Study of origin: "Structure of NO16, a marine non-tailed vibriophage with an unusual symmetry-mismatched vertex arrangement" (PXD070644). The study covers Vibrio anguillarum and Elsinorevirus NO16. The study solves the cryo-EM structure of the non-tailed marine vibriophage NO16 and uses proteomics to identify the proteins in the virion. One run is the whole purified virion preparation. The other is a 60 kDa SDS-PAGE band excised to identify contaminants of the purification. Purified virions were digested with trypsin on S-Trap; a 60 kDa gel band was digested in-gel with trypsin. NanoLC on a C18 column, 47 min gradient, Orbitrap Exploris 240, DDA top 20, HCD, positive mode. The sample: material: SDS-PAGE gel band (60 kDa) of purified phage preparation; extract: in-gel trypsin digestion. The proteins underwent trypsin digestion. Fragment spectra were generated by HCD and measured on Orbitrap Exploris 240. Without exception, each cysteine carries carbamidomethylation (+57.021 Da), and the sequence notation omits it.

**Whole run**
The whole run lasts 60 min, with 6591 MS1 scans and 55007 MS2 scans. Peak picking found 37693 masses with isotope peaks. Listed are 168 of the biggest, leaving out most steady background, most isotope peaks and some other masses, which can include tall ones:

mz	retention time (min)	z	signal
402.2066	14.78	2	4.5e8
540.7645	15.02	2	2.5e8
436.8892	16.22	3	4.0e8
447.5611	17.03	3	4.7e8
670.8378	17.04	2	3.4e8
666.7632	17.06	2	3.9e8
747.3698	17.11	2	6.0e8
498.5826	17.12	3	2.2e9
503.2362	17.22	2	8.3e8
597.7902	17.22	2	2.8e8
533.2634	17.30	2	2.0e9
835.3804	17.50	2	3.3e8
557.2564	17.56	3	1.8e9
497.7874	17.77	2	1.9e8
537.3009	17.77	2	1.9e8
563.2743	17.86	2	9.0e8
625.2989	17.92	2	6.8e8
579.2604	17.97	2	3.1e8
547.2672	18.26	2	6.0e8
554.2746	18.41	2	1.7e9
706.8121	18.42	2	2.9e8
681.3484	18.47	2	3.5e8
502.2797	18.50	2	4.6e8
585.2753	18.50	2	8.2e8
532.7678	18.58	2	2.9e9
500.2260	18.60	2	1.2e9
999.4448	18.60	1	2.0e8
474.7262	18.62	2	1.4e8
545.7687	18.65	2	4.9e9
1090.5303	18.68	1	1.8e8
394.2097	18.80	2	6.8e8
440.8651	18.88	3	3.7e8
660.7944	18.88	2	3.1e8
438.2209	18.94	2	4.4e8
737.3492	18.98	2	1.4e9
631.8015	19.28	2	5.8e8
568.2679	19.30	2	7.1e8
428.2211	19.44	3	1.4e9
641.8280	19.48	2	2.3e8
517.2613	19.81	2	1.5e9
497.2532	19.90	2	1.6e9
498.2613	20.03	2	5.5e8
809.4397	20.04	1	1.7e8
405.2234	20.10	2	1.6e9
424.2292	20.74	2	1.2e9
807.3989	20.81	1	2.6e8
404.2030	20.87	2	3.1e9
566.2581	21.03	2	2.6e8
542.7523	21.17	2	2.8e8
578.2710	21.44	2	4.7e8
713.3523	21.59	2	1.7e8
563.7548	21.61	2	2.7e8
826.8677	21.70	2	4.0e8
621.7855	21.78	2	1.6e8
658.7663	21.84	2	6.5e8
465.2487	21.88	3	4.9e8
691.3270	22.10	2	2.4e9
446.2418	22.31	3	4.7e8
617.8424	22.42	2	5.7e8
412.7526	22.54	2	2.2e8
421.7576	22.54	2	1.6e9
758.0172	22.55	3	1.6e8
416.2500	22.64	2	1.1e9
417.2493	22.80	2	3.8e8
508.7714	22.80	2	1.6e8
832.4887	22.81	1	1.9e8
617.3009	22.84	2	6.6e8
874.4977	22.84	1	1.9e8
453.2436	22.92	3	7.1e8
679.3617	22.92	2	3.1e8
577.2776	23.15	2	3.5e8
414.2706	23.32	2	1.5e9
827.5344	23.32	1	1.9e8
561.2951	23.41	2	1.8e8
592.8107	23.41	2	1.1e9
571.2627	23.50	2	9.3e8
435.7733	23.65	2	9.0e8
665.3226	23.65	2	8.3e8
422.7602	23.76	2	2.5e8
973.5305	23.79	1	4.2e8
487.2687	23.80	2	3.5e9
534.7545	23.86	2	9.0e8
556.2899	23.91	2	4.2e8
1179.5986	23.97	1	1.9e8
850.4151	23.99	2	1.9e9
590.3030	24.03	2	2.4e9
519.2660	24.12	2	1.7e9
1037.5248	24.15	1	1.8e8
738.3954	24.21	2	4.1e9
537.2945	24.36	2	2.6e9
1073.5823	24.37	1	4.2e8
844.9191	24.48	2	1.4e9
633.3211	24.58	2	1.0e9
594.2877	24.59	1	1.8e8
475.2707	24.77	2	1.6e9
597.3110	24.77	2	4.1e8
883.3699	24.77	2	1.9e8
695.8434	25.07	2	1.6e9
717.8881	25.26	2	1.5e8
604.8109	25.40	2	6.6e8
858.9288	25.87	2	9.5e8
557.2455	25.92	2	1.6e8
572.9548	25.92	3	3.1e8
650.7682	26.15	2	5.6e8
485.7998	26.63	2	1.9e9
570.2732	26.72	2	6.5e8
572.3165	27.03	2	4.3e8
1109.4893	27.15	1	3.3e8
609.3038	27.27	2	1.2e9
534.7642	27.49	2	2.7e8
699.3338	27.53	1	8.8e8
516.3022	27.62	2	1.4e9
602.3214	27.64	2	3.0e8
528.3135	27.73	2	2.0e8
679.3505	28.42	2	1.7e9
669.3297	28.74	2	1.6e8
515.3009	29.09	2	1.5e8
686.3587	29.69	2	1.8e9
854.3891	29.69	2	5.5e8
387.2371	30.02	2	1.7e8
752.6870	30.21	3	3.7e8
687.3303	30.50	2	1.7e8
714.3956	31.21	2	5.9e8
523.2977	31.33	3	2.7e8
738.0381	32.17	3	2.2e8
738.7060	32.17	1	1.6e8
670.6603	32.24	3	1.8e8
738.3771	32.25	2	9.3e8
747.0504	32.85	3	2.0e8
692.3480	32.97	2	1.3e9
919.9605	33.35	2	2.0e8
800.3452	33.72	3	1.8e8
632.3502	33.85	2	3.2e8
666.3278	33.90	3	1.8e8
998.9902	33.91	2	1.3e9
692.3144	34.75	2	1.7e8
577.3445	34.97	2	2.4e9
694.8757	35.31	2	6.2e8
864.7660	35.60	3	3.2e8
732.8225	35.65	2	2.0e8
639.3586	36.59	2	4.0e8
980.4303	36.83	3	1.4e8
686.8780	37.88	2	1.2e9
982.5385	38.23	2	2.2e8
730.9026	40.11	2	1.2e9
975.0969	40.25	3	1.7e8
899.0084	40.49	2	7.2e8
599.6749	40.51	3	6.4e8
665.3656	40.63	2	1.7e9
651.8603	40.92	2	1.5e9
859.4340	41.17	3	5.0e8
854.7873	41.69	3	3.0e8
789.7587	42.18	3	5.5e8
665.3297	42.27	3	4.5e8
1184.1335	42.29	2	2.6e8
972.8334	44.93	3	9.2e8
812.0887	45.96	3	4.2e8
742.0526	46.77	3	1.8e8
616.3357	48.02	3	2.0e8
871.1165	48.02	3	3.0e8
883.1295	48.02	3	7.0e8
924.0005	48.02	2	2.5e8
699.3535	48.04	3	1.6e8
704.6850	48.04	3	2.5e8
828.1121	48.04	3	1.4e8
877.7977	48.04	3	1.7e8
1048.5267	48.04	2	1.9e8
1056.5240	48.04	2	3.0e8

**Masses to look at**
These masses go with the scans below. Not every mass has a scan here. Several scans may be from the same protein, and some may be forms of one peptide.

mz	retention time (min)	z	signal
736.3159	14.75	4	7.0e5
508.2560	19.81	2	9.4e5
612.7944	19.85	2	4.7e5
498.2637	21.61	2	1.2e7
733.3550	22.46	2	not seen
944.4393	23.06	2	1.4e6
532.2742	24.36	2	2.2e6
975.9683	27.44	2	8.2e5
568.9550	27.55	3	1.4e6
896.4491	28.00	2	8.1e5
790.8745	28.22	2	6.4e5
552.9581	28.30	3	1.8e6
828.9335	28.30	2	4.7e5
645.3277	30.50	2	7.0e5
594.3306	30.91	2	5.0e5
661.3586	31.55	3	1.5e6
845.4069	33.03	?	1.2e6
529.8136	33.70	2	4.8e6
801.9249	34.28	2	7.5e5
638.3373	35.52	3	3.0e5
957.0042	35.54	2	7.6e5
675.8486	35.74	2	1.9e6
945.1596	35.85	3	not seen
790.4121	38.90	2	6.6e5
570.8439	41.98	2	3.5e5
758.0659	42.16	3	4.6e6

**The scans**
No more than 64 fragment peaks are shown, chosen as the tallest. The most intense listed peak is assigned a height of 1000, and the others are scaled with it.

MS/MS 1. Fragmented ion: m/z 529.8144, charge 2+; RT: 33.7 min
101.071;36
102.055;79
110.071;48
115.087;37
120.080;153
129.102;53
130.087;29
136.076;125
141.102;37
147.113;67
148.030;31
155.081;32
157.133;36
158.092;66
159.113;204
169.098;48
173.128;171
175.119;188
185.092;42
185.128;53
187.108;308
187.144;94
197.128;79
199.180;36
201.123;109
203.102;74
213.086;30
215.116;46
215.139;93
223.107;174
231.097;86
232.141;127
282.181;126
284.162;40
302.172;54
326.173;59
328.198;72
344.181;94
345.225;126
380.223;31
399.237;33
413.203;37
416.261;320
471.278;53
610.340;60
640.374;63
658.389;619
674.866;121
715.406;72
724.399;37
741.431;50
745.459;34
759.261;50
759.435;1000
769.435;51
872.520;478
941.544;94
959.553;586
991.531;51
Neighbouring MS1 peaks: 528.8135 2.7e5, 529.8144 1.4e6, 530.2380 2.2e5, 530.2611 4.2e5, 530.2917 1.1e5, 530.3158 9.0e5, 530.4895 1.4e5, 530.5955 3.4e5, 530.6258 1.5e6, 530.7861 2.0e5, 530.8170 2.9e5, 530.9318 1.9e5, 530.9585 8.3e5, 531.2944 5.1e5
Assignment: VSLTELALGR [99%]
Peak labels:
101.071;36 [unknown]
102.055;79 [imm(E)]
110.071;48 [unknown]
115.087;37 [unknown]
120.080;153 [unknown]
129.102;53 [unknown]
130.087;29 [unknown]
136.076;125 [unknown]
141.102;37 [unknown]
147.113;67 [unknown]
148.030;31 [unknown]
155.081;32 [unknown]
157.133;36 [internal-LA-CO]
158.092;66 [y(1)-NH3]
159.113;204 [a(2)]
169.098;48 [b(2)-H2O]
173.128;171 [internal-SL-CO]
175.119;188 [y(1)]
185.092;42 [unknown]
185.128;53 [internal-LA]
187.108;308 [b(2)]
187.144;94 [internal-LT-CO]
197.128;79 [internal-LT-H2O]
199.180;36 [unknown]
201.123;109 [internal-SL]
203.102;74 [internal-TE-CO]
213.086;30 [internal-TE-H2O]
215.116;46 [y(2)-NH3]
215.139;93 [internal-LT]
223.107;174 [unknown]
231.097;86 [internal-TE]
232.141;127 [y(2)]
282.181;126 [b(3)-H2O]
284.162;40 [internal-SLT-H2O]
302.172;54 [internal-SLT]
326.173;59 [internal-LTE-H2O]
328.198;72 [y(3)-NH3]
344.181;94 [internal-LTE]
345.225;126 [y(3)]
380.223;31 [y(7)++]
399.237;33 [y(4)-NH3]
413.203;37 [unknown]
416.261;320 [y(4)]
471.278;53 [y(9)-H2O++]
610.340;60 [unknown]
640.374;63 [y(6)-H2O]
658.389;619 [y(6)]
674.866;121 [unknown]
715.406;72 [unknown]
724.399;37 [unknown]
741.431;50 [y(7)-H2O]
745.459;34 [unknown]
759.261;50 [unknown]
759.435;1000 [y(7)]
769.435;51 [unknown]
872.520;478 [y(8)]
941.544;94 [y(9)-H2O]
959.553;586 [y(9)]
991.531;51 [unknown]

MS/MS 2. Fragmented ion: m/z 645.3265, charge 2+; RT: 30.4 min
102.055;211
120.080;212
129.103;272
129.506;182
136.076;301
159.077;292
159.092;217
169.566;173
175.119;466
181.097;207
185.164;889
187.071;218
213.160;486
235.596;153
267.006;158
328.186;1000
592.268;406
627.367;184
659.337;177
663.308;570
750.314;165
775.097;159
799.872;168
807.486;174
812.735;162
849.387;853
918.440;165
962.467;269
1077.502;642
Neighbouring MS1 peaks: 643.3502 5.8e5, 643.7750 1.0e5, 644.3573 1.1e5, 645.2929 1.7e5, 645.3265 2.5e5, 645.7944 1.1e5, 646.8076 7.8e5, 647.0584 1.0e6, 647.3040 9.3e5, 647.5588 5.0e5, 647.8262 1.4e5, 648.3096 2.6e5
Assignment: VIDIWASTNDR [99%]
Peak labels:
102.055;211 [unknown]
120.080;212 [unknown]
129.103;272 [unknown]
129.506;182 [unknown]
136.076;301 [unknown]
159.077;292 [internal-AS]
159.092;217 [imm(W)]
169.566;173 [unknown]
175.119;466 [y(1)]
181.097;207 [unknown]
185.164;889 [a(2)]
187.071;218 [unknown]
213.160;486 [b(2)]
235.596;153 [unknown]
267.006;158 [unknown]
328.186;1000 [b(3)]
592.268;406 [y(5)]
627.367;184 [unknown]
659.337;177 [unknown]
663.308;570 [y(6)]
750.314;165 [unknown]
775.097;159 [unknown]
799.872;168 [unknown]
807.486;174 [unknown]
812.735;162 [unknown]
849.387;853 [y(7)]
918.440;165 [unknown]
962.467;269 [y(8)]
1077.502;642 [y(9)]

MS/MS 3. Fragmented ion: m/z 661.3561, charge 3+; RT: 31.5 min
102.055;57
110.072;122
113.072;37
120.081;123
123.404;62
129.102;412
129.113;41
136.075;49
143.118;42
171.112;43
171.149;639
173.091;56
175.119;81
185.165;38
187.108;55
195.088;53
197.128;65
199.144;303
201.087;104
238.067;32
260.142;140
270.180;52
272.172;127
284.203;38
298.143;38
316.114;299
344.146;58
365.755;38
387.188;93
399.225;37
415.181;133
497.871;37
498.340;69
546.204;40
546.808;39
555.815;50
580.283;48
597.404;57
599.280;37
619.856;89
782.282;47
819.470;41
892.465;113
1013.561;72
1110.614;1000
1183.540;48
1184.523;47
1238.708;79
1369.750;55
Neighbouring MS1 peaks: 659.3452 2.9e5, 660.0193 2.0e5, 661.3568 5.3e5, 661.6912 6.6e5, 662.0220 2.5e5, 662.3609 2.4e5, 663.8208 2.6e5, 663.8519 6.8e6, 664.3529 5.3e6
Assignment: VVAEDVMKPGTEEVLIPR [99%]
Peak labels:
102.055;57 [imm(E)]
110.072;122 [unknown]
113.072;37 [unknown]
120.081;123 [unknown]
123.404;62 [unknown]
129.102;412 [unknown]
129.113;41 [imm(R)]
136.075;49 [unknown]
143.118;42 [internal-VA-CO]
171.112;43 [internal-VA]
171.149;639 [a(2)]
173.091;56 [internal-AE-CO]
175.119;81 [y(1)]
185.165;38 [unknown]
187.108;55 [unknown]
195.088;53 [unknown]
197.128;65 [unknown]
199.144;303 [b(2)]
201.087;104 [internal-AE]
238.067;32 [unknown]
260.142;140 [internal-MK]
270.180;52 [b(3)]
272.172;127 [y(2)]
284.203;38 [unknown]
298.143;38 [unknown]
316.114;299 [internal-AED]
344.146;58 [internal-EDV]
365.755;38 [unknown]
387.188;93 [unknown]
399.225;37 [b(4)]
415.181;133 [internal-VAED]
497.871;37 [unknown]
498.340;69 [y(4)]
546.204;40 [unknown]
546.808;39 [y(10)-H2O++]
555.815;50 [y(10)++]
580.283;48 [unknown]
597.404;57 [y(5)]
599.280;37 [unknown]
619.856;89 [y(11)++]
782.282;47 [unknown]
819.470;41 [unknown]
892.465;113 [y(16)++]
1013.561;72 [y(9)]
1110.614;1000 [y(10)]
1183.540;48 [unknown]
1184.523;47 [unknown]
1238.708;79 [y(11)]
1369.750;55 [y(12)]

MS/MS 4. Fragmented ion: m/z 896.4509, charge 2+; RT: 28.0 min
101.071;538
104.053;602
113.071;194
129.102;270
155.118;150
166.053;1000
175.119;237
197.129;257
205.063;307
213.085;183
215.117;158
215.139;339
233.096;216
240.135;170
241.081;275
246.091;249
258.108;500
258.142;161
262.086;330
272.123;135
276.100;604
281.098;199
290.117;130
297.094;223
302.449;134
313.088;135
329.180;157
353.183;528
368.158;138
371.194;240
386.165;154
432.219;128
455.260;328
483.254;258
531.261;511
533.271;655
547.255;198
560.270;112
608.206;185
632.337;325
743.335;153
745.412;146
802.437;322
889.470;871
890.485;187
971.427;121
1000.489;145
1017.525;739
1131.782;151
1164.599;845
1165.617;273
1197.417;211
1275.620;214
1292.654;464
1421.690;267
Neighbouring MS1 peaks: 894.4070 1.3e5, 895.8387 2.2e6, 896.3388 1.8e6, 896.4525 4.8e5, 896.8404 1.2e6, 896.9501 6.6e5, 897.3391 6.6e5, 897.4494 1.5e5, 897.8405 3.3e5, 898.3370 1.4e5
Assignment: EIQEQFQSGLVTAGER [95%]
Peak labels:
101.071;538 [imm(Q)]
104.053;602 [unknown]
113.071;194 [unknown]
129.102;270 [unknown]
155.118;150 [unknown]
166.053;1000 [unknown]
175.119;237 [y(1)]
197.129;257 [unknown]
205.063;307 [unknown]
213.085;183 [unknown]
215.117;158 [unknown]
215.139;339 [a(2)]
233.096;216 [unknown]
240.135;170 [internal-SGL-H2O]
241.081;275 [unknown]
246.091;249 [unknown]
258.108;500 [internal-AGE]
258.142;161 [internal-SGL]
262.086;330 [unknown]
272.123;135 [unknown]
276.100;604 [unknown]
281.098;199 [unknown]
290.117;130 [unknown]
297.094;223 [unknown]
302.449;134 [unknown]
313.088;135 [unknown]
329.180;157 [internal-VTAG]
353.183;528 [b(3)-H2O]
368.158;138 [internal-QEQ-H2O]
371.194;240 [b(3)]
386.165;154 [internal-QEQ]
432.219;128 [y(4)]
455.260;328 [unknown]
483.254;258 [unknown]
531.261;511 [unknown]
533.271;655 [y(5)]
547.255;198 [unknown]
560.270;112 [unknown]
608.206;185 [unknown]
632.337;325 [y(6)]
743.335;153 [unknown]
745.412;146 [y(7)]
802.437;322 [y(8)]
889.470;871 [y(9)]
890.485;187 [unknown]
971.427;121 [unknown]
1000.489;145 [y(10)-NH3]
1017.525;739 [y(10)]
1131.782;151 [unknown]
1164.599;845 [y(11)]
1165.617;273 [unknown]
1197.417;211 [unknown]
1275.620;214 [y(12)-NH3]
1292.654;464 [y(12)]
1421.690;267 [y(13)]

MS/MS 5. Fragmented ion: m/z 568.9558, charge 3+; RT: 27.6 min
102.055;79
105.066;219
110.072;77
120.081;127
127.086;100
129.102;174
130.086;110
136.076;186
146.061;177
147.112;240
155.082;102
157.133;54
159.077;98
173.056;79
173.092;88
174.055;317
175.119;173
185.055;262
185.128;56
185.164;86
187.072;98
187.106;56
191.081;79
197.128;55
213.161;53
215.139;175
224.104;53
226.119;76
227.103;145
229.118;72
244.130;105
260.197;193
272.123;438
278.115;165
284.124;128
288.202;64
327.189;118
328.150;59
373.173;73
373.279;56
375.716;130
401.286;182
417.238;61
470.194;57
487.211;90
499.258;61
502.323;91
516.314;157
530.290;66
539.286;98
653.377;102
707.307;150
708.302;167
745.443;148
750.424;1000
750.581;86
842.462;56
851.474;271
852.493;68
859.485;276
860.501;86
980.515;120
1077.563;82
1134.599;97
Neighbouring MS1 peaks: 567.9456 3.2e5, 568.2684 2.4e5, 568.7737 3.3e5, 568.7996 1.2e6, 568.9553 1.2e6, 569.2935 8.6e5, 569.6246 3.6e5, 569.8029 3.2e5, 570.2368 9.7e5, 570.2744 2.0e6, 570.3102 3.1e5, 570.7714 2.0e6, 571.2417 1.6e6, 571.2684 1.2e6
Assignment: GDVIADGPETPHDILR [99%]
Peak labels:
102.055;79 [imm(E)]
105.066;219 [unknown]
110.072;77 [imm(H)]
120.081;127 [unknown]
127.086;100 [unknown]
129.102;174 [unknown]
130.086;110 [unknown]
136.076;186 [unknown]
146.061;177 [unknown]
147.112;240 [unknown]
155.082;102 [unknown]
157.133;54 [unknown]
159.077;98 [unknown]
173.056;79 [b(2)]
173.092;88 [unknown]
174.055;317 [unknown]
175.119;173 [y(1)]
185.055;262 [unknown]
185.128;56 [unknown]
185.164;86 [unknown]
187.072;98 [unknown]
187.106;56 [unknown]
191.081;79 [unknown]
197.128;55 [unknown]
213.161;53 [unknown]
215.139;175 [unknown]
224.104;53 [unknown]
226.119;76 [unknown]
227.103;145 [unknown]
229.118;72 [unknown]
244.130;105 [a(3)]
260.197;193 [unknown]
272.123;438 [b(3)]
278.115;165 [unknown]
284.124;128 [internal-GPE]
288.202;64 [y(2)]
327.189;118 [y(5)++]
328.150;59 [internal-PET]
373.173;73 [unknown]
373.279;56 [unknown]
375.716;130 [y(6)++]
401.286;182 [y(3)]
417.238;61 [y(7)-H2O++]
470.194;57 [unknown]
487.211;90 [unknown]
499.258;61 [unknown]
502.323;91 [unknown]
516.314;157 [y(4)]
530.290;66 [y(9)-H2O++]
539.286;98 [y(9)++]
653.377;102 [y(5)]
707.307;150 [unknown]
708.302;167 [unknown]
745.443;148 [unknown]
750.424;1000 [y(6)]
750.581;86 [unknown]
842.462;56 [unknown]
851.474;271 [y(7)]
852.493;68 [unknown]
859.485;276 [unknown]
860.501;86 [unknown]
980.515;120 [y(8)]
1077.563;82 [y(9)]
1134.599;97 [y(10)]

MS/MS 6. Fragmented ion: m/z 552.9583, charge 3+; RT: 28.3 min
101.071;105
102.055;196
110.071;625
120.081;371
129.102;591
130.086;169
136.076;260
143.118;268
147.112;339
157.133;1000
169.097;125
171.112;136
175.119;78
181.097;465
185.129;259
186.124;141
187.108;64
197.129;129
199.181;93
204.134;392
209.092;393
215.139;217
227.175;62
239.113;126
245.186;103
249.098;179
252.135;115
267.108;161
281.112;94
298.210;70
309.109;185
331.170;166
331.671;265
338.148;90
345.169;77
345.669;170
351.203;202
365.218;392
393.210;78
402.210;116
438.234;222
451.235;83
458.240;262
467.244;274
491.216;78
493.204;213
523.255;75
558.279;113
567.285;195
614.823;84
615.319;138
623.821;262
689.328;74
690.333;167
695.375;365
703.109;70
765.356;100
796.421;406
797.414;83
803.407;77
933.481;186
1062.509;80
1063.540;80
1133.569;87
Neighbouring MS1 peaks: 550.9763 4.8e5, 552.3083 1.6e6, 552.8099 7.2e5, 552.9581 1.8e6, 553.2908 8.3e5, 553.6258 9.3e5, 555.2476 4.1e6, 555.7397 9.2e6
Assignment: EPAILAEHTGTVSFGK [99%]
Peak labels:
101.071;105 [unknown]
102.055;196 [a(1)]
110.071;625 [imm(H)]
120.081;371 [imm(F)]
129.102;591 [y(1)-H2O]
130.086;169 [y(1)-NH3]
136.076;260 [unknown]
143.118;268 [unknown]
147.112;339 [y(1)]
157.133;1000 [internal-AI-CO]
169.097;125 [internal-PA]
171.112;136 [unknown]
175.119;78 [unknown]
181.097;465 [unknown]
185.129;259 [internal-AI]
186.124;141 [y(2)-H2O]
187.108;64 [y(2)-NH3]
197.129;129 [unknown]
199.181;93 [internal-IL-CO]
204.134;392 [y(2)]
209.092;393 [b(2)-H2O]
215.139;217 [unknown]
227.175;62 [internal-IL]
239.113;126 [internal-HT]
245.186;103 [unknown]
249.098;179 [internal-EH-H2O]
252.135;115 [unknown]
267.108;161 [internal-EH]
281.112;94 [unknown]
298.210;70 [unknown]
309.109;185 [unknown]
331.170;166 [unknown]
331.671;265 [unknown]
338.148;90 [internal-AEH]
345.169;77 [unknown]
345.669;170 [unknown]
351.203;202 [y(3)]
365.218;392 [unknown]
393.210;78 [b(4)-H2O]
402.210;116 [unknown]
438.234;222 [y(4)]
451.235;83 [unknown]
458.240;262 [y(9)-H2O++]
467.244;274 [y(9)++]
491.216;78 [unknown]
493.204;213 [unknown]
523.255;75 [y(10)-NH3++]
558.279;113 [y(11)-H2O++]
567.285;195 [y(11)++]
614.823;84 [y(12)-H2O++]
615.319;138 [y(12)-NH3++]
623.821;262 [y(12)++]
689.328;74 [unknown]
690.333;167 [unknown]
695.375;365 [y(7)]
703.109;70 [unknown]
765.356;100 [unknown]
796.421;406 [y(8)]
797.414;83 [unknown]
803.407;77 [unknown]
933.481;186 [y(9)]
1062.509;80 [y(10)]
1063.540;80 [unknown]
1133.569;87 [y(11)]

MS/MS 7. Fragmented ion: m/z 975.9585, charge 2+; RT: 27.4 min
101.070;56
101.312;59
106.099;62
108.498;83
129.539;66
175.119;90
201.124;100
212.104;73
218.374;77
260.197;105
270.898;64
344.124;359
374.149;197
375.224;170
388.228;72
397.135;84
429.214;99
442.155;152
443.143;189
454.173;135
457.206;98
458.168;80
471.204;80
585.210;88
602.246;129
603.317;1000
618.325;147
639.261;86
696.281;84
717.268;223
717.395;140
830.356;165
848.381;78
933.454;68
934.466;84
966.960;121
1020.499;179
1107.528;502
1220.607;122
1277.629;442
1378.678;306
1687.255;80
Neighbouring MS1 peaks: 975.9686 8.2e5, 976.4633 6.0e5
Assignment: QTDDLTGLSSSEVTEAAAR [90%]
Peak labels:
101.070;56 [a(1)]
101.312;59 [unknown]
106.099;62 [unknown]
108.498;83 [unknown]
129.539;66 [unknown]
175.119;90 [y(1)]
201.124;100 [internal-LS]
212.104;73 [b(2)-H2O]
218.374;77 [unknown]
260.197;105 [unknown]
270.898;64 [unknown]
344.124;359 [unknown]
374.149;197 [unknown]
375.224;170 [unknown]
388.228;72 [y(4)]
397.135;84 [unknown]
429.214;99 [unknown]
442.155;152 [b(4)-H2O]
443.143;189 [b(4)-NH3]
454.173;135 [unknown]
457.206;98 [unknown]
458.168;80 [unknown]
471.204;80 [unknown]
585.210;88 [unknown]
602.246;129 [unknown]
603.317;1000 [unknown]
618.325;147 [y(6)]
639.261;86 [unknown]
696.281;84 [unknown]
717.268;223 [unknown]
717.395;140 [y(7)]
830.356;165 [unknown]
848.381;78 [unknown]
933.454;68 [y(9)]
934.466;84 [unknown]
966.960;121 [precursor-H2O++]
1020.499;179 [y(10)]
1107.528;502 [y(11)]
1220.607;122 [y(12)]
1277.629;442 [y(13)]
1378.678;306 [y(14)]
1687.255;80 [unknown]

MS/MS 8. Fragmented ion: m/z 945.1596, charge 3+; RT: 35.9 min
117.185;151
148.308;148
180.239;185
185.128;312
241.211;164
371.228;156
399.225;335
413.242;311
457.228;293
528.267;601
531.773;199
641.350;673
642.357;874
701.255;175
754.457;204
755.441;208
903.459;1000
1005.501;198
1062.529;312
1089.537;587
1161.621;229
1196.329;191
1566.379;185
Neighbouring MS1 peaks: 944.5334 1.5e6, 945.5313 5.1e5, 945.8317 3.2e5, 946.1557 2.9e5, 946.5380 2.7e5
Assignment: GHLVNQGEAVGVIAAQSIGEPGTQLTMR [60%]
Peak labels:
117.185;151 [unknown]
148.308;148 [unknown]
180.239;185 [unknown]
185.128;312 [unknown]
241.211;164 [unknown]
371.228;156 [unknown]
399.225;335 [unknown]
413.242;311 [unknown]
457.228;293 [unknown]
528.267;601 [unknown]
531.773;199 [b(11)++]
641.350;673 [unknown]
642.357;874 [unknown]
701.255;175 [unknown]
754.457;204 [unknown]
755.441;208 [unknown]
903.459;1000 [y(8)]
1005.501;198 [b(10)]
1062.529;312 [b(11)]
1089.537;587 [y(10)]
1161.621;229 [b(12)]
1196.329;191 [unknown]
1566.379;185 [unknown]

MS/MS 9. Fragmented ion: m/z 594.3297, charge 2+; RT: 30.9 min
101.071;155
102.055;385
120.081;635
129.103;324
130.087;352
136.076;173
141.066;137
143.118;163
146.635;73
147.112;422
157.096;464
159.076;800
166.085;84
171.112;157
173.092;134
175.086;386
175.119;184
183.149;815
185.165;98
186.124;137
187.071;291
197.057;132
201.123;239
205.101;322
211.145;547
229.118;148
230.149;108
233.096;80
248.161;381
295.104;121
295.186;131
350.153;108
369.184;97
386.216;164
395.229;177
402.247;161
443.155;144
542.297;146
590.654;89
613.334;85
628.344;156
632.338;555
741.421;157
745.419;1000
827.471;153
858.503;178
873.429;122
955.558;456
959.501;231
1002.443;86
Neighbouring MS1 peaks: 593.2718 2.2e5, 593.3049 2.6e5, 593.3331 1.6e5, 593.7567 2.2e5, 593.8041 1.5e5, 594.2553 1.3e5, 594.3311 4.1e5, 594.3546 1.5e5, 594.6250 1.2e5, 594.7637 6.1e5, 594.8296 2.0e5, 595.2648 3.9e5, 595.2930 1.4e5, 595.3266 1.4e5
Assignment: TMPIITEVAGR [99%]
Peak labels:
101.071;155 [unknown]
102.055;385 [imm(E)]
120.081;635 [unknown]
129.103;324 [unknown]
130.087;352 [unknown]
136.076;173 [unknown]
141.066;137 [unknown]
143.118;163 [unknown]
146.635;73 [unknown]
147.112;422 [unknown]
157.096;464 [unknown]
159.076;800 [unknown]
166.085;84 [unknown]
171.112;157 [unknown]
173.092;134 [unknown]
175.086;386 [unknown]
175.119;184 [y(1)]
183.149;815 [unknown]
185.165;98 [unknown]
186.124;137 [unknown]
187.071;291 [unknown]
197.057;132 [unknown]
201.123;239 [unknown]
205.101;322 [a(2)]
211.145;547 [unknown]
229.118;148 [unknown]
230.149;108 [unknown]
233.096;80 [b(2)]
248.161;381 [unknown]
295.104;121 [unknown]
295.186;131 [unknown]
350.153;108 [unknown]
369.184;97 [unknown]
386.216;164 [unknown]
395.229;177 [unknown]
402.247;161 [y(4)]
443.155;144 [unknown]
542.297;146 [unknown]
590.654;89 [unknown]
613.334;85 [unknown]
628.344;156 [unknown]
632.338;555 [y(6)]
741.421;157 [unknown]
745.419;1000 [y(7)]
827.471;153 [unknown]
858.503;178 [y(8)]
873.429;122 [unknown]
955.558;456 [y(9)]
959.501;231 [unknown]
1002.443;86 [unknown]

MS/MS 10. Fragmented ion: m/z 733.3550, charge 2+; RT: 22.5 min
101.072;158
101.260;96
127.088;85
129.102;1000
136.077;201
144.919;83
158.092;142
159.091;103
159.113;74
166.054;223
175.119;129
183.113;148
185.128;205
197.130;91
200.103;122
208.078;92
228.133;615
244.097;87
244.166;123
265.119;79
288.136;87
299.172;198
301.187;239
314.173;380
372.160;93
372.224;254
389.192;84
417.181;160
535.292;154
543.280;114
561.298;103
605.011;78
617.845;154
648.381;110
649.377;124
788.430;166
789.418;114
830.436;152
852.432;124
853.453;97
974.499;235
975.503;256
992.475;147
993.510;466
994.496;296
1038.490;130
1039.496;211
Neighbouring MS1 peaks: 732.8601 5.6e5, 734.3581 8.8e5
Assignment: INAQ[+0.9840]GEGM[+15.9949]YLAGPK [70%] or INAQGEGM[+15.9949]YLAGPK selected as M+1 [20%]
Either deamidation, or the instrument picked a heavier isotope.
Peak labels under the best match:
101.072;158 [unknown]
101.260;96 [unknown]
127.088;85 [unknown]
129.102;1000 [y(1)-H2O]
136.077;201 [imm(Y)]
144.919;83 [unknown]
158.092;142 [unknown]
159.091;103 [unknown]
159.113;74 [unknown]
166.054;223 [unknown]
175.119;129 [unknown]
183.113;148 [unknown]
185.128;205 [unknown]
197.130;91 [unknown]
200.103;122 [unknown]
208.078;92 [unknown]
228.133;615 [b(2)]
244.097;87 [unknown]
244.166;123 [y(2)]
265.119;79 [unknown]
288.136;87 [unknown]
299.172;198 [b(3)]
301.187;239 [y(3)]
314.173;380 [unknown]
372.160;93 [unknown]
372.224;254 [y(4)]
389.192;84 [unknown]
417.181;160 [unknown]
535.292;154 [unknown]
543.280;114 [unknown]
561.298;103 [unknown]
605.011;78 [unknown]
617.845;154 [unknown]
648.381;110 [y(6)]
649.377;124 [unknown]
788.430;166 [y(8)-CH4SO]
789.418;114 [unknown]
830.436;152 [unknown]
852.432;124 [y(8)]
853.453;97 [unknown]
974.499;235 [y(10)-CH4SO]
975.503;256 [y(10)-CH4SO iso1]
992.475;147 [unknown]
993.510;466 [unknown]
994.496;296 [unknown]
1038.490;130 [y(10)]
1039.496;211 [unknown]

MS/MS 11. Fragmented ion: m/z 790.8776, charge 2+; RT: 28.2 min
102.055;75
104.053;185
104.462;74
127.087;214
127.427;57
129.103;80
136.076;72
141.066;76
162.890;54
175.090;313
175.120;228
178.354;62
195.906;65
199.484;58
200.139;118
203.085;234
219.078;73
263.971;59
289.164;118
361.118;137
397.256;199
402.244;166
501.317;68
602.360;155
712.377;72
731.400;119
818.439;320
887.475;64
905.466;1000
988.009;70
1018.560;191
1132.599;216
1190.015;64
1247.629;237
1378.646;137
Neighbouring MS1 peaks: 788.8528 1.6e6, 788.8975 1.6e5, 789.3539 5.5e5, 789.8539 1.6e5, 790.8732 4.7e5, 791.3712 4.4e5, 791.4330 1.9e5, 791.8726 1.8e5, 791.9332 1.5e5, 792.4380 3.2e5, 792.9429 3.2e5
Assignment: AMMDNLSSETVINR [99%]
Peak labels:
102.055;75 [imm(E)]
104.053;185 [imm(M)]
104.462;74 [unknown]
127.087;214 [unknown]
127.427;57 [unknown]
129.103;80 [unknown]
136.076;72 [unknown]
141.066;76 [unknown]
162.890;54 [unknown]
175.090;313 [a(2)]
175.120;228 [y(1)]
178.354;62 [unknown]
195.906;65 [unknown]
199.484;58 [unknown]
200.139;118 [unknown]
203.085;234 [b(2)]
219.078;73 [unknown]
263.971;59 [unknown]
289.164;118 [y(2)]
361.118;137 [internal-MDN]
397.256;199 [unknown]
402.244;166 [y(3)]
501.317;68 [y(4)]
602.360;155 [y(5)]
712.377;72 [unknown]
731.400;119 [y(6)]
818.439;320 [y(7)]
887.475;64 [y(8)-H2O]
905.466;1000 [y(8)]
988.009;70 [unknown]
1018.560;191 [y(9)]
1132.599;216 [y(10)]
1190.015;64 [unknown]
1247.629;237 [y(11)]
1378.646;137 [y(12)]

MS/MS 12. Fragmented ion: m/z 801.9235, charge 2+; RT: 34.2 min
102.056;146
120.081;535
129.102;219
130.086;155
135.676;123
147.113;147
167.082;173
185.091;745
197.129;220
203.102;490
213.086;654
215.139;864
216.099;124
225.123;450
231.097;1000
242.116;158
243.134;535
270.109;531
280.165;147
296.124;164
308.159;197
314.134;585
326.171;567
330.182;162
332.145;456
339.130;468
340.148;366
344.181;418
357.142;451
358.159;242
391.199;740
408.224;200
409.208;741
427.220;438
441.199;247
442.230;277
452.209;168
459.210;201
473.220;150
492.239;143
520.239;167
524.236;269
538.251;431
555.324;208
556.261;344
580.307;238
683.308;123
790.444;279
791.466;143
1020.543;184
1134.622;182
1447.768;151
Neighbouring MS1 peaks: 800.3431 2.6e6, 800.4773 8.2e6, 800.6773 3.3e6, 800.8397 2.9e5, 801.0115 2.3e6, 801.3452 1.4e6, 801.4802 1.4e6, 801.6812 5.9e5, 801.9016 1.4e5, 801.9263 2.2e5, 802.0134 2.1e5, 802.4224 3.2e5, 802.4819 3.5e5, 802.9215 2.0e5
Assignment: PDGSIIETPITANFK [99%]
Peak labels:
102.056;146 [imm(E)]
120.081;535 [imm(F)]
129.102;219 [y(1)-H2O]
130.086;155 [y(1)-NH3]
135.676;123 [unknown]
147.113;147 [y(1)]
167.082;173 [unknown]
185.091;745 [a(2)]
197.129;220 [unknown]
203.102;490 [unknown]
213.086;654 [b(2)]
215.139;864 [unknown]
216.099;124 [unknown]
225.123;450 [unknown]
231.097;1000 [unknown]
242.116;158 [a(3)]
243.134;535 [unknown]
270.109;531 [b(3)]
280.165;147 [unknown]
296.124;164 [unknown]
308.159;197 [unknown]
314.134;585 [unknown]
326.171;567 [internal-IET-H2O]
330.182;162 [unknown]
332.145;456 [unknown]
339.130;468 [b(4)-H2O]
340.148;366 [unknown]
344.181;418 [internal-IET]
357.142;451 [b(4)]
358.159;242 [unknown]
391.199;740 [y(3)-NH3]
408.224;200 [y(3)]
409.208;741 [unknown]
427.220;438 [unknown]
441.199;247 [unknown]
442.230;277 [unknown]
452.209;168 [b(5)-H2O]
459.210;201 [unknown]
473.220;150 [unknown]
492.239;143 [unknown]
520.239;167 [unknown]
524.236;269 [unknown]
538.251;431 [unknown]
555.324;208 [unknown]
556.261;344 [unknown]
580.307;238 [y(5)]
683.308;123 [unknown]
790.444;279 [y(7)]
791.466;143 [unknown]
1020.543;184 [y(9)]
1134.622;182 [unknown]
1447.768;151 [unknown]

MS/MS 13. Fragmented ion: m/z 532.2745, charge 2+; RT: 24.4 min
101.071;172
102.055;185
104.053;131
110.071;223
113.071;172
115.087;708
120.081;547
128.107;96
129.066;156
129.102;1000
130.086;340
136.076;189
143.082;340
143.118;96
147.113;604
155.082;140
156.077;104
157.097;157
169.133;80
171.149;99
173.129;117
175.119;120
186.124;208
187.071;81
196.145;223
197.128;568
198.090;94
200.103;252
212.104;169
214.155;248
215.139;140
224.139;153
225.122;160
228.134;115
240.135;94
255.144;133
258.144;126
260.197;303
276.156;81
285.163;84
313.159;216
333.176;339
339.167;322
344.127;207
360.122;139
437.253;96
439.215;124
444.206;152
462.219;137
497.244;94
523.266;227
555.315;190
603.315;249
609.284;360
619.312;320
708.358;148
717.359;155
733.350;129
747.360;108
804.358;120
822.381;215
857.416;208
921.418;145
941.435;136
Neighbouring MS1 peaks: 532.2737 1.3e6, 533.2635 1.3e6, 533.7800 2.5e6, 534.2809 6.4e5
Assignment: QLNVFEGEK [99%]
Peak labels:
101.071;172 [a(1)]
102.055;185 [imm(E)]
104.053;131 [unknown]
110.071;223 [unknown]
113.071;172 [unknown]
115.087;708 [unknown]
120.081;547 [imm(F)]
128.107;96 [unknown]
129.066;156 [unknown]
129.102;1000 [y(1)-H2O]
130.086;340 [y(1)-NH3]
136.076;189 [unknown]
143.082;340 [unknown]
143.118;96 [unknown]
147.113;604 [y(1)]
155.082;140 [unknown]
156.077;104 [unknown]
157.097;157 [unknown]
169.133;80 [unknown]
171.149;99 [unknown]
173.129;117 [unknown]
175.119;120 [unknown]
186.124;208 [unknown]
187.071;81 [unknown]
196.145;223 [unknown]
197.128;568 [unknown]
198.090;94 [unknown]
200.103;252 [unknown]
212.104;169 [unknown]
214.155;248 [a(2)]
215.139;140 [unknown]
224.139;153 [b(2)-H2O]
225.122;160 [b(2)-NH3]
228.134;115 [unknown]
240.135;94 [unknown]
255.144;133 [unknown]
258.144;126 [y(2)-H2O]
260.197;303 [unknown]
276.156;81 [y(2)]
285.163;84 [unknown]
313.159;216 [unknown]
333.176;339 [y(3)]
339.167;322 [b(3)-NH3]
344.127;207 [unknown]
360.122;139 [unknown]
437.253;96 [b(4)-H2O]
439.215;124 [unknown]
444.206;152 [y(4)-H2O]
462.219;137 [y(4)]
497.244;94 [unknown]
523.266;227 [precursor-H2O++]
555.315;190 [unknown]
603.315;249 [unknown]
609.284;360 [y(5)]
619.312;320 [unknown]
708.358;148 [y(6)]
717.359;155 [unknown]
733.350;129 [unknown]
747.360;108 [unknown]
804.358;120 [unknown]
822.381;215 [unknown]
857.416;208 [unknown]
921.418;145 [unknown]
941.435;136 [unknown]

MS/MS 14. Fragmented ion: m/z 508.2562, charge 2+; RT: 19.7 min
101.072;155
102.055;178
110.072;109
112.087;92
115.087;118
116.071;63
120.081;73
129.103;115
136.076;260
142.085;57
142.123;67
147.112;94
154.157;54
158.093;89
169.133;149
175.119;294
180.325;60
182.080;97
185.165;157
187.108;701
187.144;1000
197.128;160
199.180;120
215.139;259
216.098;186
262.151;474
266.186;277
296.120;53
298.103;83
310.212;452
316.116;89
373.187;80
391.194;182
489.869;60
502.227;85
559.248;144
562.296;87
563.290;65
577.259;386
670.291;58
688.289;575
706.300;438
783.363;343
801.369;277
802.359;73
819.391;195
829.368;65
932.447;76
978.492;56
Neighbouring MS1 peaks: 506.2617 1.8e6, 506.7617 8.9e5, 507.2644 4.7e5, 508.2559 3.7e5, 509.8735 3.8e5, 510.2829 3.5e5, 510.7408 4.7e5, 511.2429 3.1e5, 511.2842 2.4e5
Assignment: no confident match

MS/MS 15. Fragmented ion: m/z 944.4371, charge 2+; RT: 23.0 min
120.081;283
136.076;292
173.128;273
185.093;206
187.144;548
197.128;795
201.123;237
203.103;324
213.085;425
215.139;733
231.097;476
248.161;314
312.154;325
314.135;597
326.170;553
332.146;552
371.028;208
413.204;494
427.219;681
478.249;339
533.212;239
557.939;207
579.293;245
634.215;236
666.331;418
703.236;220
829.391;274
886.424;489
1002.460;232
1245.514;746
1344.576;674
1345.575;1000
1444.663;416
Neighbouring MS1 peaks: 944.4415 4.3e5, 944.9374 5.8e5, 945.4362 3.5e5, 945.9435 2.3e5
Assignment: ITETVVDEDGYSTTETK [99%]
Peak labels:
120.081;283 [unknown]
136.076;292 [imm(Y)]
173.128;273 [internal-TV-CO]
185.093;206 [internal-TT-H2O]
187.144;548 [a(2)]
197.128;795 [b(2)-H2O]
201.123;237 [internal-TV]
203.103;324 [internal-TT]
213.085;425 [internal-TE-H2O]
215.139;733 [b(2)]
231.097;476 [internal-TE]
248.161;314 [y(2)]
312.154;325 [unknown]
314.135;597 [internal-TET-H2O]
326.170;553 [b(3)-H2O]
332.146;552 [internal-TET]
371.028;208 [unknown]
413.204;494 [unknown]
427.219;681 [b(4)-H2O]
478.249;339 [y(4)]
533.212;239 [unknown]
557.939;207 [unknown]
579.293;245 [y(5)]
634.215;236 [unknown]
666.331;418 [y(6)]
703.236;220 [unknown]
829.391;274 [y(7)]
886.424;489 [y(8)]
1002.460;232 [b(9)]
1245.514;746 [y(11)]
1344.576;674 [y(12)]
1345.575;1000 [y(12) iso1]
1444.663;416 [unknown]

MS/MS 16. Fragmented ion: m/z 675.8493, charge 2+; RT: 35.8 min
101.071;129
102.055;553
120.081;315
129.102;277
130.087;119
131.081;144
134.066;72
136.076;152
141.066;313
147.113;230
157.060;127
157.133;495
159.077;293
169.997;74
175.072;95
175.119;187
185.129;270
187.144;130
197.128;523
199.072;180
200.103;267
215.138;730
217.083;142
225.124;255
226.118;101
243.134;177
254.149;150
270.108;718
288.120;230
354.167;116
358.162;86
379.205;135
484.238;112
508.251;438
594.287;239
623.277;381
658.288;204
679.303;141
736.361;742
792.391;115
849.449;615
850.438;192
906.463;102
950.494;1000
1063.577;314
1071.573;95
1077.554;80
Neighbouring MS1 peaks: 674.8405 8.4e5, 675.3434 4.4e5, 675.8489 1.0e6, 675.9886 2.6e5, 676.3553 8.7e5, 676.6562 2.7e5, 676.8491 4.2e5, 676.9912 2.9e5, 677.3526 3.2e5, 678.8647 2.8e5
Assignment: ASELTIIDEFGR [99%]
Peak labels:
101.071;129 [unknown]
102.055;553 [imm(E)]
120.081;315 [imm(F)]
129.102;277 [unknown]
130.087;119 [unknown]
131.081;144 [a(2)]
134.066;72 [unknown]
136.076;152 [unknown]
141.066;313 [b(2)-H2O]
147.113;230 [unknown]
157.060;127 [unknown]
157.133;495 [unknown]
159.077;293 [b(2)]
169.997;74 [unknown]
175.072;95 [unknown]
175.119;187 [y(1)]
185.129;270 [unknown]
187.144;130 [internal-LT-CO]
197.128;523 [internal-LT-H2O]
199.072;180 [internal-SE-H2O]
200.103;267 [unknown]
215.138;730 [internal-LT]
217.083;142 [internal-SE]
225.124;255 [internal-EL-H2O]
226.118;101 [unknown]
243.134;177 [internal-EL]
254.149;150 [unknown]
270.108;718 [b(3)-H2O]
288.120;230 [b(3)]
354.167;116 [unknown]
358.162;86 [internal-IDE]
379.205;135 [y(3)]
484.238;112 [b(5)-H2O]
508.251;438 [y(4)]
594.287;239 [unknown]
623.277;381 [y(5)]
658.288;204 [unknown]
679.303;141 [unknown]
736.361;742 [y(6)]
792.391;115 [unknown]
849.449;615 [y(7)]
850.438;192 [unknown]
906.463;102 [unknown]
950.494;1000 [y(8)]
1063.577;314 [y(9)]
1071.573;95 [unknown]
1077.554;80 [unknown]

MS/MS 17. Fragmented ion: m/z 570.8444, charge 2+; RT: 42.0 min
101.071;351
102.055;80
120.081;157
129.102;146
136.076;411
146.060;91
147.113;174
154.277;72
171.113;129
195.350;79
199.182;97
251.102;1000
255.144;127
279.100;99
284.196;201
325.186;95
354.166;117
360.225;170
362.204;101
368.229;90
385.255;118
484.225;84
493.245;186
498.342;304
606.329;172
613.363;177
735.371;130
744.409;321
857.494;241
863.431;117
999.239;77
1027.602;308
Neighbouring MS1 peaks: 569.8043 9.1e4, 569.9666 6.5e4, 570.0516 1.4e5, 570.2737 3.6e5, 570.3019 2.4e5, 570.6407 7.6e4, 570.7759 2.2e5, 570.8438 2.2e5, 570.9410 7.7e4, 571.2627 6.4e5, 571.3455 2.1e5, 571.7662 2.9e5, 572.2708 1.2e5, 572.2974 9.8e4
Assignment: IGLLMDIPLR [99%]
Peak labels:
101.071;351 [unknown]
102.055;80 [unknown]
120.081;157 [unknown]
129.102;146 [unknown]
136.076;411 [unknown]
146.060;91 [unknown]
147.113;174 [unknown]
154.277;72 [unknown]
171.113;129 [b(2)]
195.350;79 [unknown]
199.182;97 [unknown]
251.102;1000 [unknown]
255.144;127 [unknown]
279.100;99 [unknown]
284.196;201 [b(3)]
325.186;95 [unknown]
354.166;117 [unknown]
360.225;170 [unknown]
362.204;101 [unknown]
368.229;90 [y(3)-NH3]
385.255;118 [y(3)]
484.225;84 [unknown]
493.245;186 [unknown]
498.342;304 [y(4)]
606.329;172 [unknown]
613.363;177 [y(5)]
735.371;130 [unknown]
744.409;321 [y(6)]
857.494;241 [y(7)]
863.431;117 [unknown]
999.239;77 [unknown]
1027.602;308 [y(9)]
Likely interfering peptide: DYQELMNTK (2+, m/z 571.26): y(1) 147.113, b(2) 279.100, y(3) 362.204, y(4) 493.245, y(5) 606.329, y(6) 735.371, y(7) 863.431

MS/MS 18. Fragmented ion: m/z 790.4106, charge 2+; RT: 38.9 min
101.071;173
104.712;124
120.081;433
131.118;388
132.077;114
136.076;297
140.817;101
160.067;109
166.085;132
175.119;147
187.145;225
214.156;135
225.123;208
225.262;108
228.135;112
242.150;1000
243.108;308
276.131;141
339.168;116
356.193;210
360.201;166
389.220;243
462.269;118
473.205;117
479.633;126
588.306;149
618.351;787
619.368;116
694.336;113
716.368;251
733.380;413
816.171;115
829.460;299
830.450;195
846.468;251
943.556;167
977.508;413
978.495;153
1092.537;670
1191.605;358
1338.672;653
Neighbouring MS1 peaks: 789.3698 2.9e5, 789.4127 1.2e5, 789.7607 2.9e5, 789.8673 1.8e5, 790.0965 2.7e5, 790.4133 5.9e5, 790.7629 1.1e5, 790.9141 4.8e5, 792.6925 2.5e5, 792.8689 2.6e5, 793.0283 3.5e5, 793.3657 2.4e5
Assignment: IQFVDMIDGVTVSR [99%]
Peak labels:
101.071;173 [imm(Q)]
104.712;124 [unknown]
120.081;433 [imm(F)]
131.118;388 [unknown]
132.077;114 [unknown]
136.076;297 [unknown]
140.817;101 [unknown]
160.067;109 [unknown]
166.085;132 [unknown]
175.119;147 [y(1)]
187.145;225 [unknown]
214.156;135 [a(2)]
225.123;208 [b(2)-NH3]
225.262;108 [unknown]
228.135;112 [unknown]
242.150;1000 [b(2)]
243.108;308 [unknown]
276.131;141 [unknown]
339.168;116 [unknown]
356.193;210 [unknown]
360.201;166 [unknown]
389.220;243 [b(3)]
462.269;118 [y(4)]
473.205;117 [unknown]
479.633;126 [unknown]
588.306;149 [unknown]
618.351;787 [y(6)]
619.368;116 [unknown]
694.336;113 [unknown]
716.368;251 [unknown]
733.380;413 [y(7)]
816.171;115 [unknown]
829.460;299 [unknown]
830.450;195 [unknown]
846.468;251 [y(8)]
943.556;167 [unknown]
977.508;413 [y(9)]
978.495;153 [unknown]
1092.537;670 [y(10)]
1191.605;358 [y(11)]
1338.672;653 [y(12)]
Likely interfering peptide: NQILNLTTDNANILLQIDNAR (3+, m/z 789.76): b(2) 243.108, b(3) 356.193, y(3) 360.201, y(5) 588.306, y(6) 716.368

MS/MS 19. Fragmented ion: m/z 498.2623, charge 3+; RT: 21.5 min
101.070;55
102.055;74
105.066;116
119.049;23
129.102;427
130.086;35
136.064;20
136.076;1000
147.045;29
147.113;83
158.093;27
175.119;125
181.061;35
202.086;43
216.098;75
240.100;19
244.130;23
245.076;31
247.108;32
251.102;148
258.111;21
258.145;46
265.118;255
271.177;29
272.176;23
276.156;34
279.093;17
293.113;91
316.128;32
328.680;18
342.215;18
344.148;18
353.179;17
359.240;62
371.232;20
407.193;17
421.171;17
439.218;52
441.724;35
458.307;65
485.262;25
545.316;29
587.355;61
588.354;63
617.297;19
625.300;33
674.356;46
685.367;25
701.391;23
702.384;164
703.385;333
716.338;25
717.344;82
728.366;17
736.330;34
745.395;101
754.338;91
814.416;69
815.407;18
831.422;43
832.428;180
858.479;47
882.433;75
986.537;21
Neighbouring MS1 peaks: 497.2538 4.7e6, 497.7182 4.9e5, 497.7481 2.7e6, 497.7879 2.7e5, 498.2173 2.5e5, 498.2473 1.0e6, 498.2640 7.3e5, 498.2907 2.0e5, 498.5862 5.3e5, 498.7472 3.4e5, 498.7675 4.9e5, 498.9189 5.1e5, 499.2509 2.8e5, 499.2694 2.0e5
Assignment: none found

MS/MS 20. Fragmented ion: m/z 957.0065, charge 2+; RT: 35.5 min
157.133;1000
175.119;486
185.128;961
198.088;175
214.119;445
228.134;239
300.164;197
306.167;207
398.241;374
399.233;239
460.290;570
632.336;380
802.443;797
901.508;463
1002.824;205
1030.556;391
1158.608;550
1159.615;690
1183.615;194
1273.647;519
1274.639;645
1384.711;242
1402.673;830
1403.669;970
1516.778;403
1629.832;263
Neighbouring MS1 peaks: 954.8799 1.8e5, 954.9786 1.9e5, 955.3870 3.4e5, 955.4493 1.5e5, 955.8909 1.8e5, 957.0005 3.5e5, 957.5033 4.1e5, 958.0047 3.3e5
Assignment: AIVNIEDGAEVGIGDTLAR [99%]
Peak labels:
157.133;1000 [a(2)]
175.119;486 [y(1)]
185.128;961 [b(2)]
198.088;175 [unknown]
214.119;445 [internal-VN]
228.134;239 [internal-NI]
300.164;197 [unknown]
306.167;207 [unknown]
398.241;374 [b(4)]
399.233;239 [unknown]
460.290;570 [y(4)]
632.336;380 [y(6)]
802.443;797 [y(8)]
901.508;463 [y(9)]
1002.824;205 [unknown]
1030.556;391 [y(10)]
1158.608;550 [y(12)]
1159.615;690 [y(12) iso1]
1183.615;194 [unknown]
1273.647;519 [y(13)]
1274.639;645 [y(13) iso1]
1384.711;242 [unknown]
1402.673;830 [y(14)]
1403.669;970 [y(14) iso1]
1516.778;403 [unknown]
1629.832;263 [y(16)]

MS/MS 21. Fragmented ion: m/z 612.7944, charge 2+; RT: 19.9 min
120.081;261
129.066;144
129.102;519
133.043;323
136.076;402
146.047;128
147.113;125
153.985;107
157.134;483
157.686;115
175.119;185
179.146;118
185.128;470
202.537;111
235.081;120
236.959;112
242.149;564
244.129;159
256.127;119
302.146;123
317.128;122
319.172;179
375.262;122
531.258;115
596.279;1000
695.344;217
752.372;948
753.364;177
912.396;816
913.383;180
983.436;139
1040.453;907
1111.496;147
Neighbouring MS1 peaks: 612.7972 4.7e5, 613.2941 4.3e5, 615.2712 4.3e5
Assignment: LAGACGVGGYGSR [99%]
Peak labels:
120.081;261 [unknown]
129.066;144 [internal-AG]
129.102;519 [unknown]
133.043;323 [imm(C(cam))]
136.076;402 [imm(Y)]
146.047;128 [unknown]
147.113;125 [unknown]
153.985;107 [unknown]
157.134;483 [a(2)]
157.686;115 [unknown]
175.119;185 [y(1)]
179.146;118 [unknown]
185.128;470 [b(2)]
202.537;111 [unknown]
235.081;120 [unknown]
236.959;112 [unknown]
242.149;564 [b(3)]
244.129;159 [unknown]
256.127;119 [unknown]
302.146;123 [y(3)-NH3]
317.128;122 [internal-CGV]
319.172;179 [y(3)]
375.262;122 [unknown]
531.258;115 [unknown]
596.279;1000 [y(6)]
695.344;217 [y(7)]
752.372;948 [y(8)]
753.364;177 [unknown]
912.396;816 [y(9)]
913.383;180 [unknown]
983.436;139 [y(10)]
1040.453;907 [y(11)]
1111.496;147 [y(12)]

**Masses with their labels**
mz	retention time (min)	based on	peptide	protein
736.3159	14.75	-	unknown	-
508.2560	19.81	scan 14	unknown	-
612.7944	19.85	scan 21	LAGACGVGGYGSR	-
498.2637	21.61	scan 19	unknown	-
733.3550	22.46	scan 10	INAQ[+0.9840]GEGM[+15.9949]YLAGPK (uncertain)	rpoC
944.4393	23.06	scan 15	ITETVVDEDGYSTTETK	rpoC
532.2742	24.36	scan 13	QLNVFEGEK	rpoC
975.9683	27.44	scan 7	QTDDLTGLSSSEVTEAAAR	rpoC
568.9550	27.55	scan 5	GDVIADGPETPHDILR	rpoC
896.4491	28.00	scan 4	EIQEQFQSGLVTAGER	rpoC
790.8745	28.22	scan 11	AMMDNLSSETVINR	rpoC
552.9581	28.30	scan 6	EPAILAEHTGTVSFGK	rpoC
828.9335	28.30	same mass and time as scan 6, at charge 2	EPAILAEHTGTVSFGK	rpoC
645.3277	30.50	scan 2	VIDIWASTNDR	rpoC
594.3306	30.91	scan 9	TMPIITEVAGR	rpoC
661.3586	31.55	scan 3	VVAEDVMKPGTEEVLIPR	rpoC
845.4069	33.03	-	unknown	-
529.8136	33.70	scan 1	VSLTELALGR	rpoC
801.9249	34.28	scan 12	PDGSIIETPITANFK	rpoC
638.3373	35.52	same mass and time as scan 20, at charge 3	AIVNIEDGAEVGIGDTLAR	rpoC
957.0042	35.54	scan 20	AIVNIEDGAEVGIGDTLAR	rpoC
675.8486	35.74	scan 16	ASELTIIDEFGR	rpoC
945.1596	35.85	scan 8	GHLVNQGEAVGVIAAQSIGEPGTQLTMR (uncertain)	rpoC, if the peptide is right
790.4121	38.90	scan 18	IQFVDMIDGVTVSR	rpoC
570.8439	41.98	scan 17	IGLLMDIPLR	rpoC
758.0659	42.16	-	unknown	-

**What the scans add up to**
- Scans 1, 2, 3, 4, 5, 6, 7, 9, 10, 11, 12, 13, 15, 16, 17, 18 and 20: 17 peptides of DNA-directed RNA polymerase subunit beta' (rpoC, A0A191W0Z3). These scans cover residues 124-133, 518-531, 552-568, 663-678, 682-692, 696-709, 750-764, 833-860, 979-990, 1024-1067, 1105-1123, 1152-1167, 1194-1202 and 1206-1221 of its 1400 residues. Scan 8 may belong here too.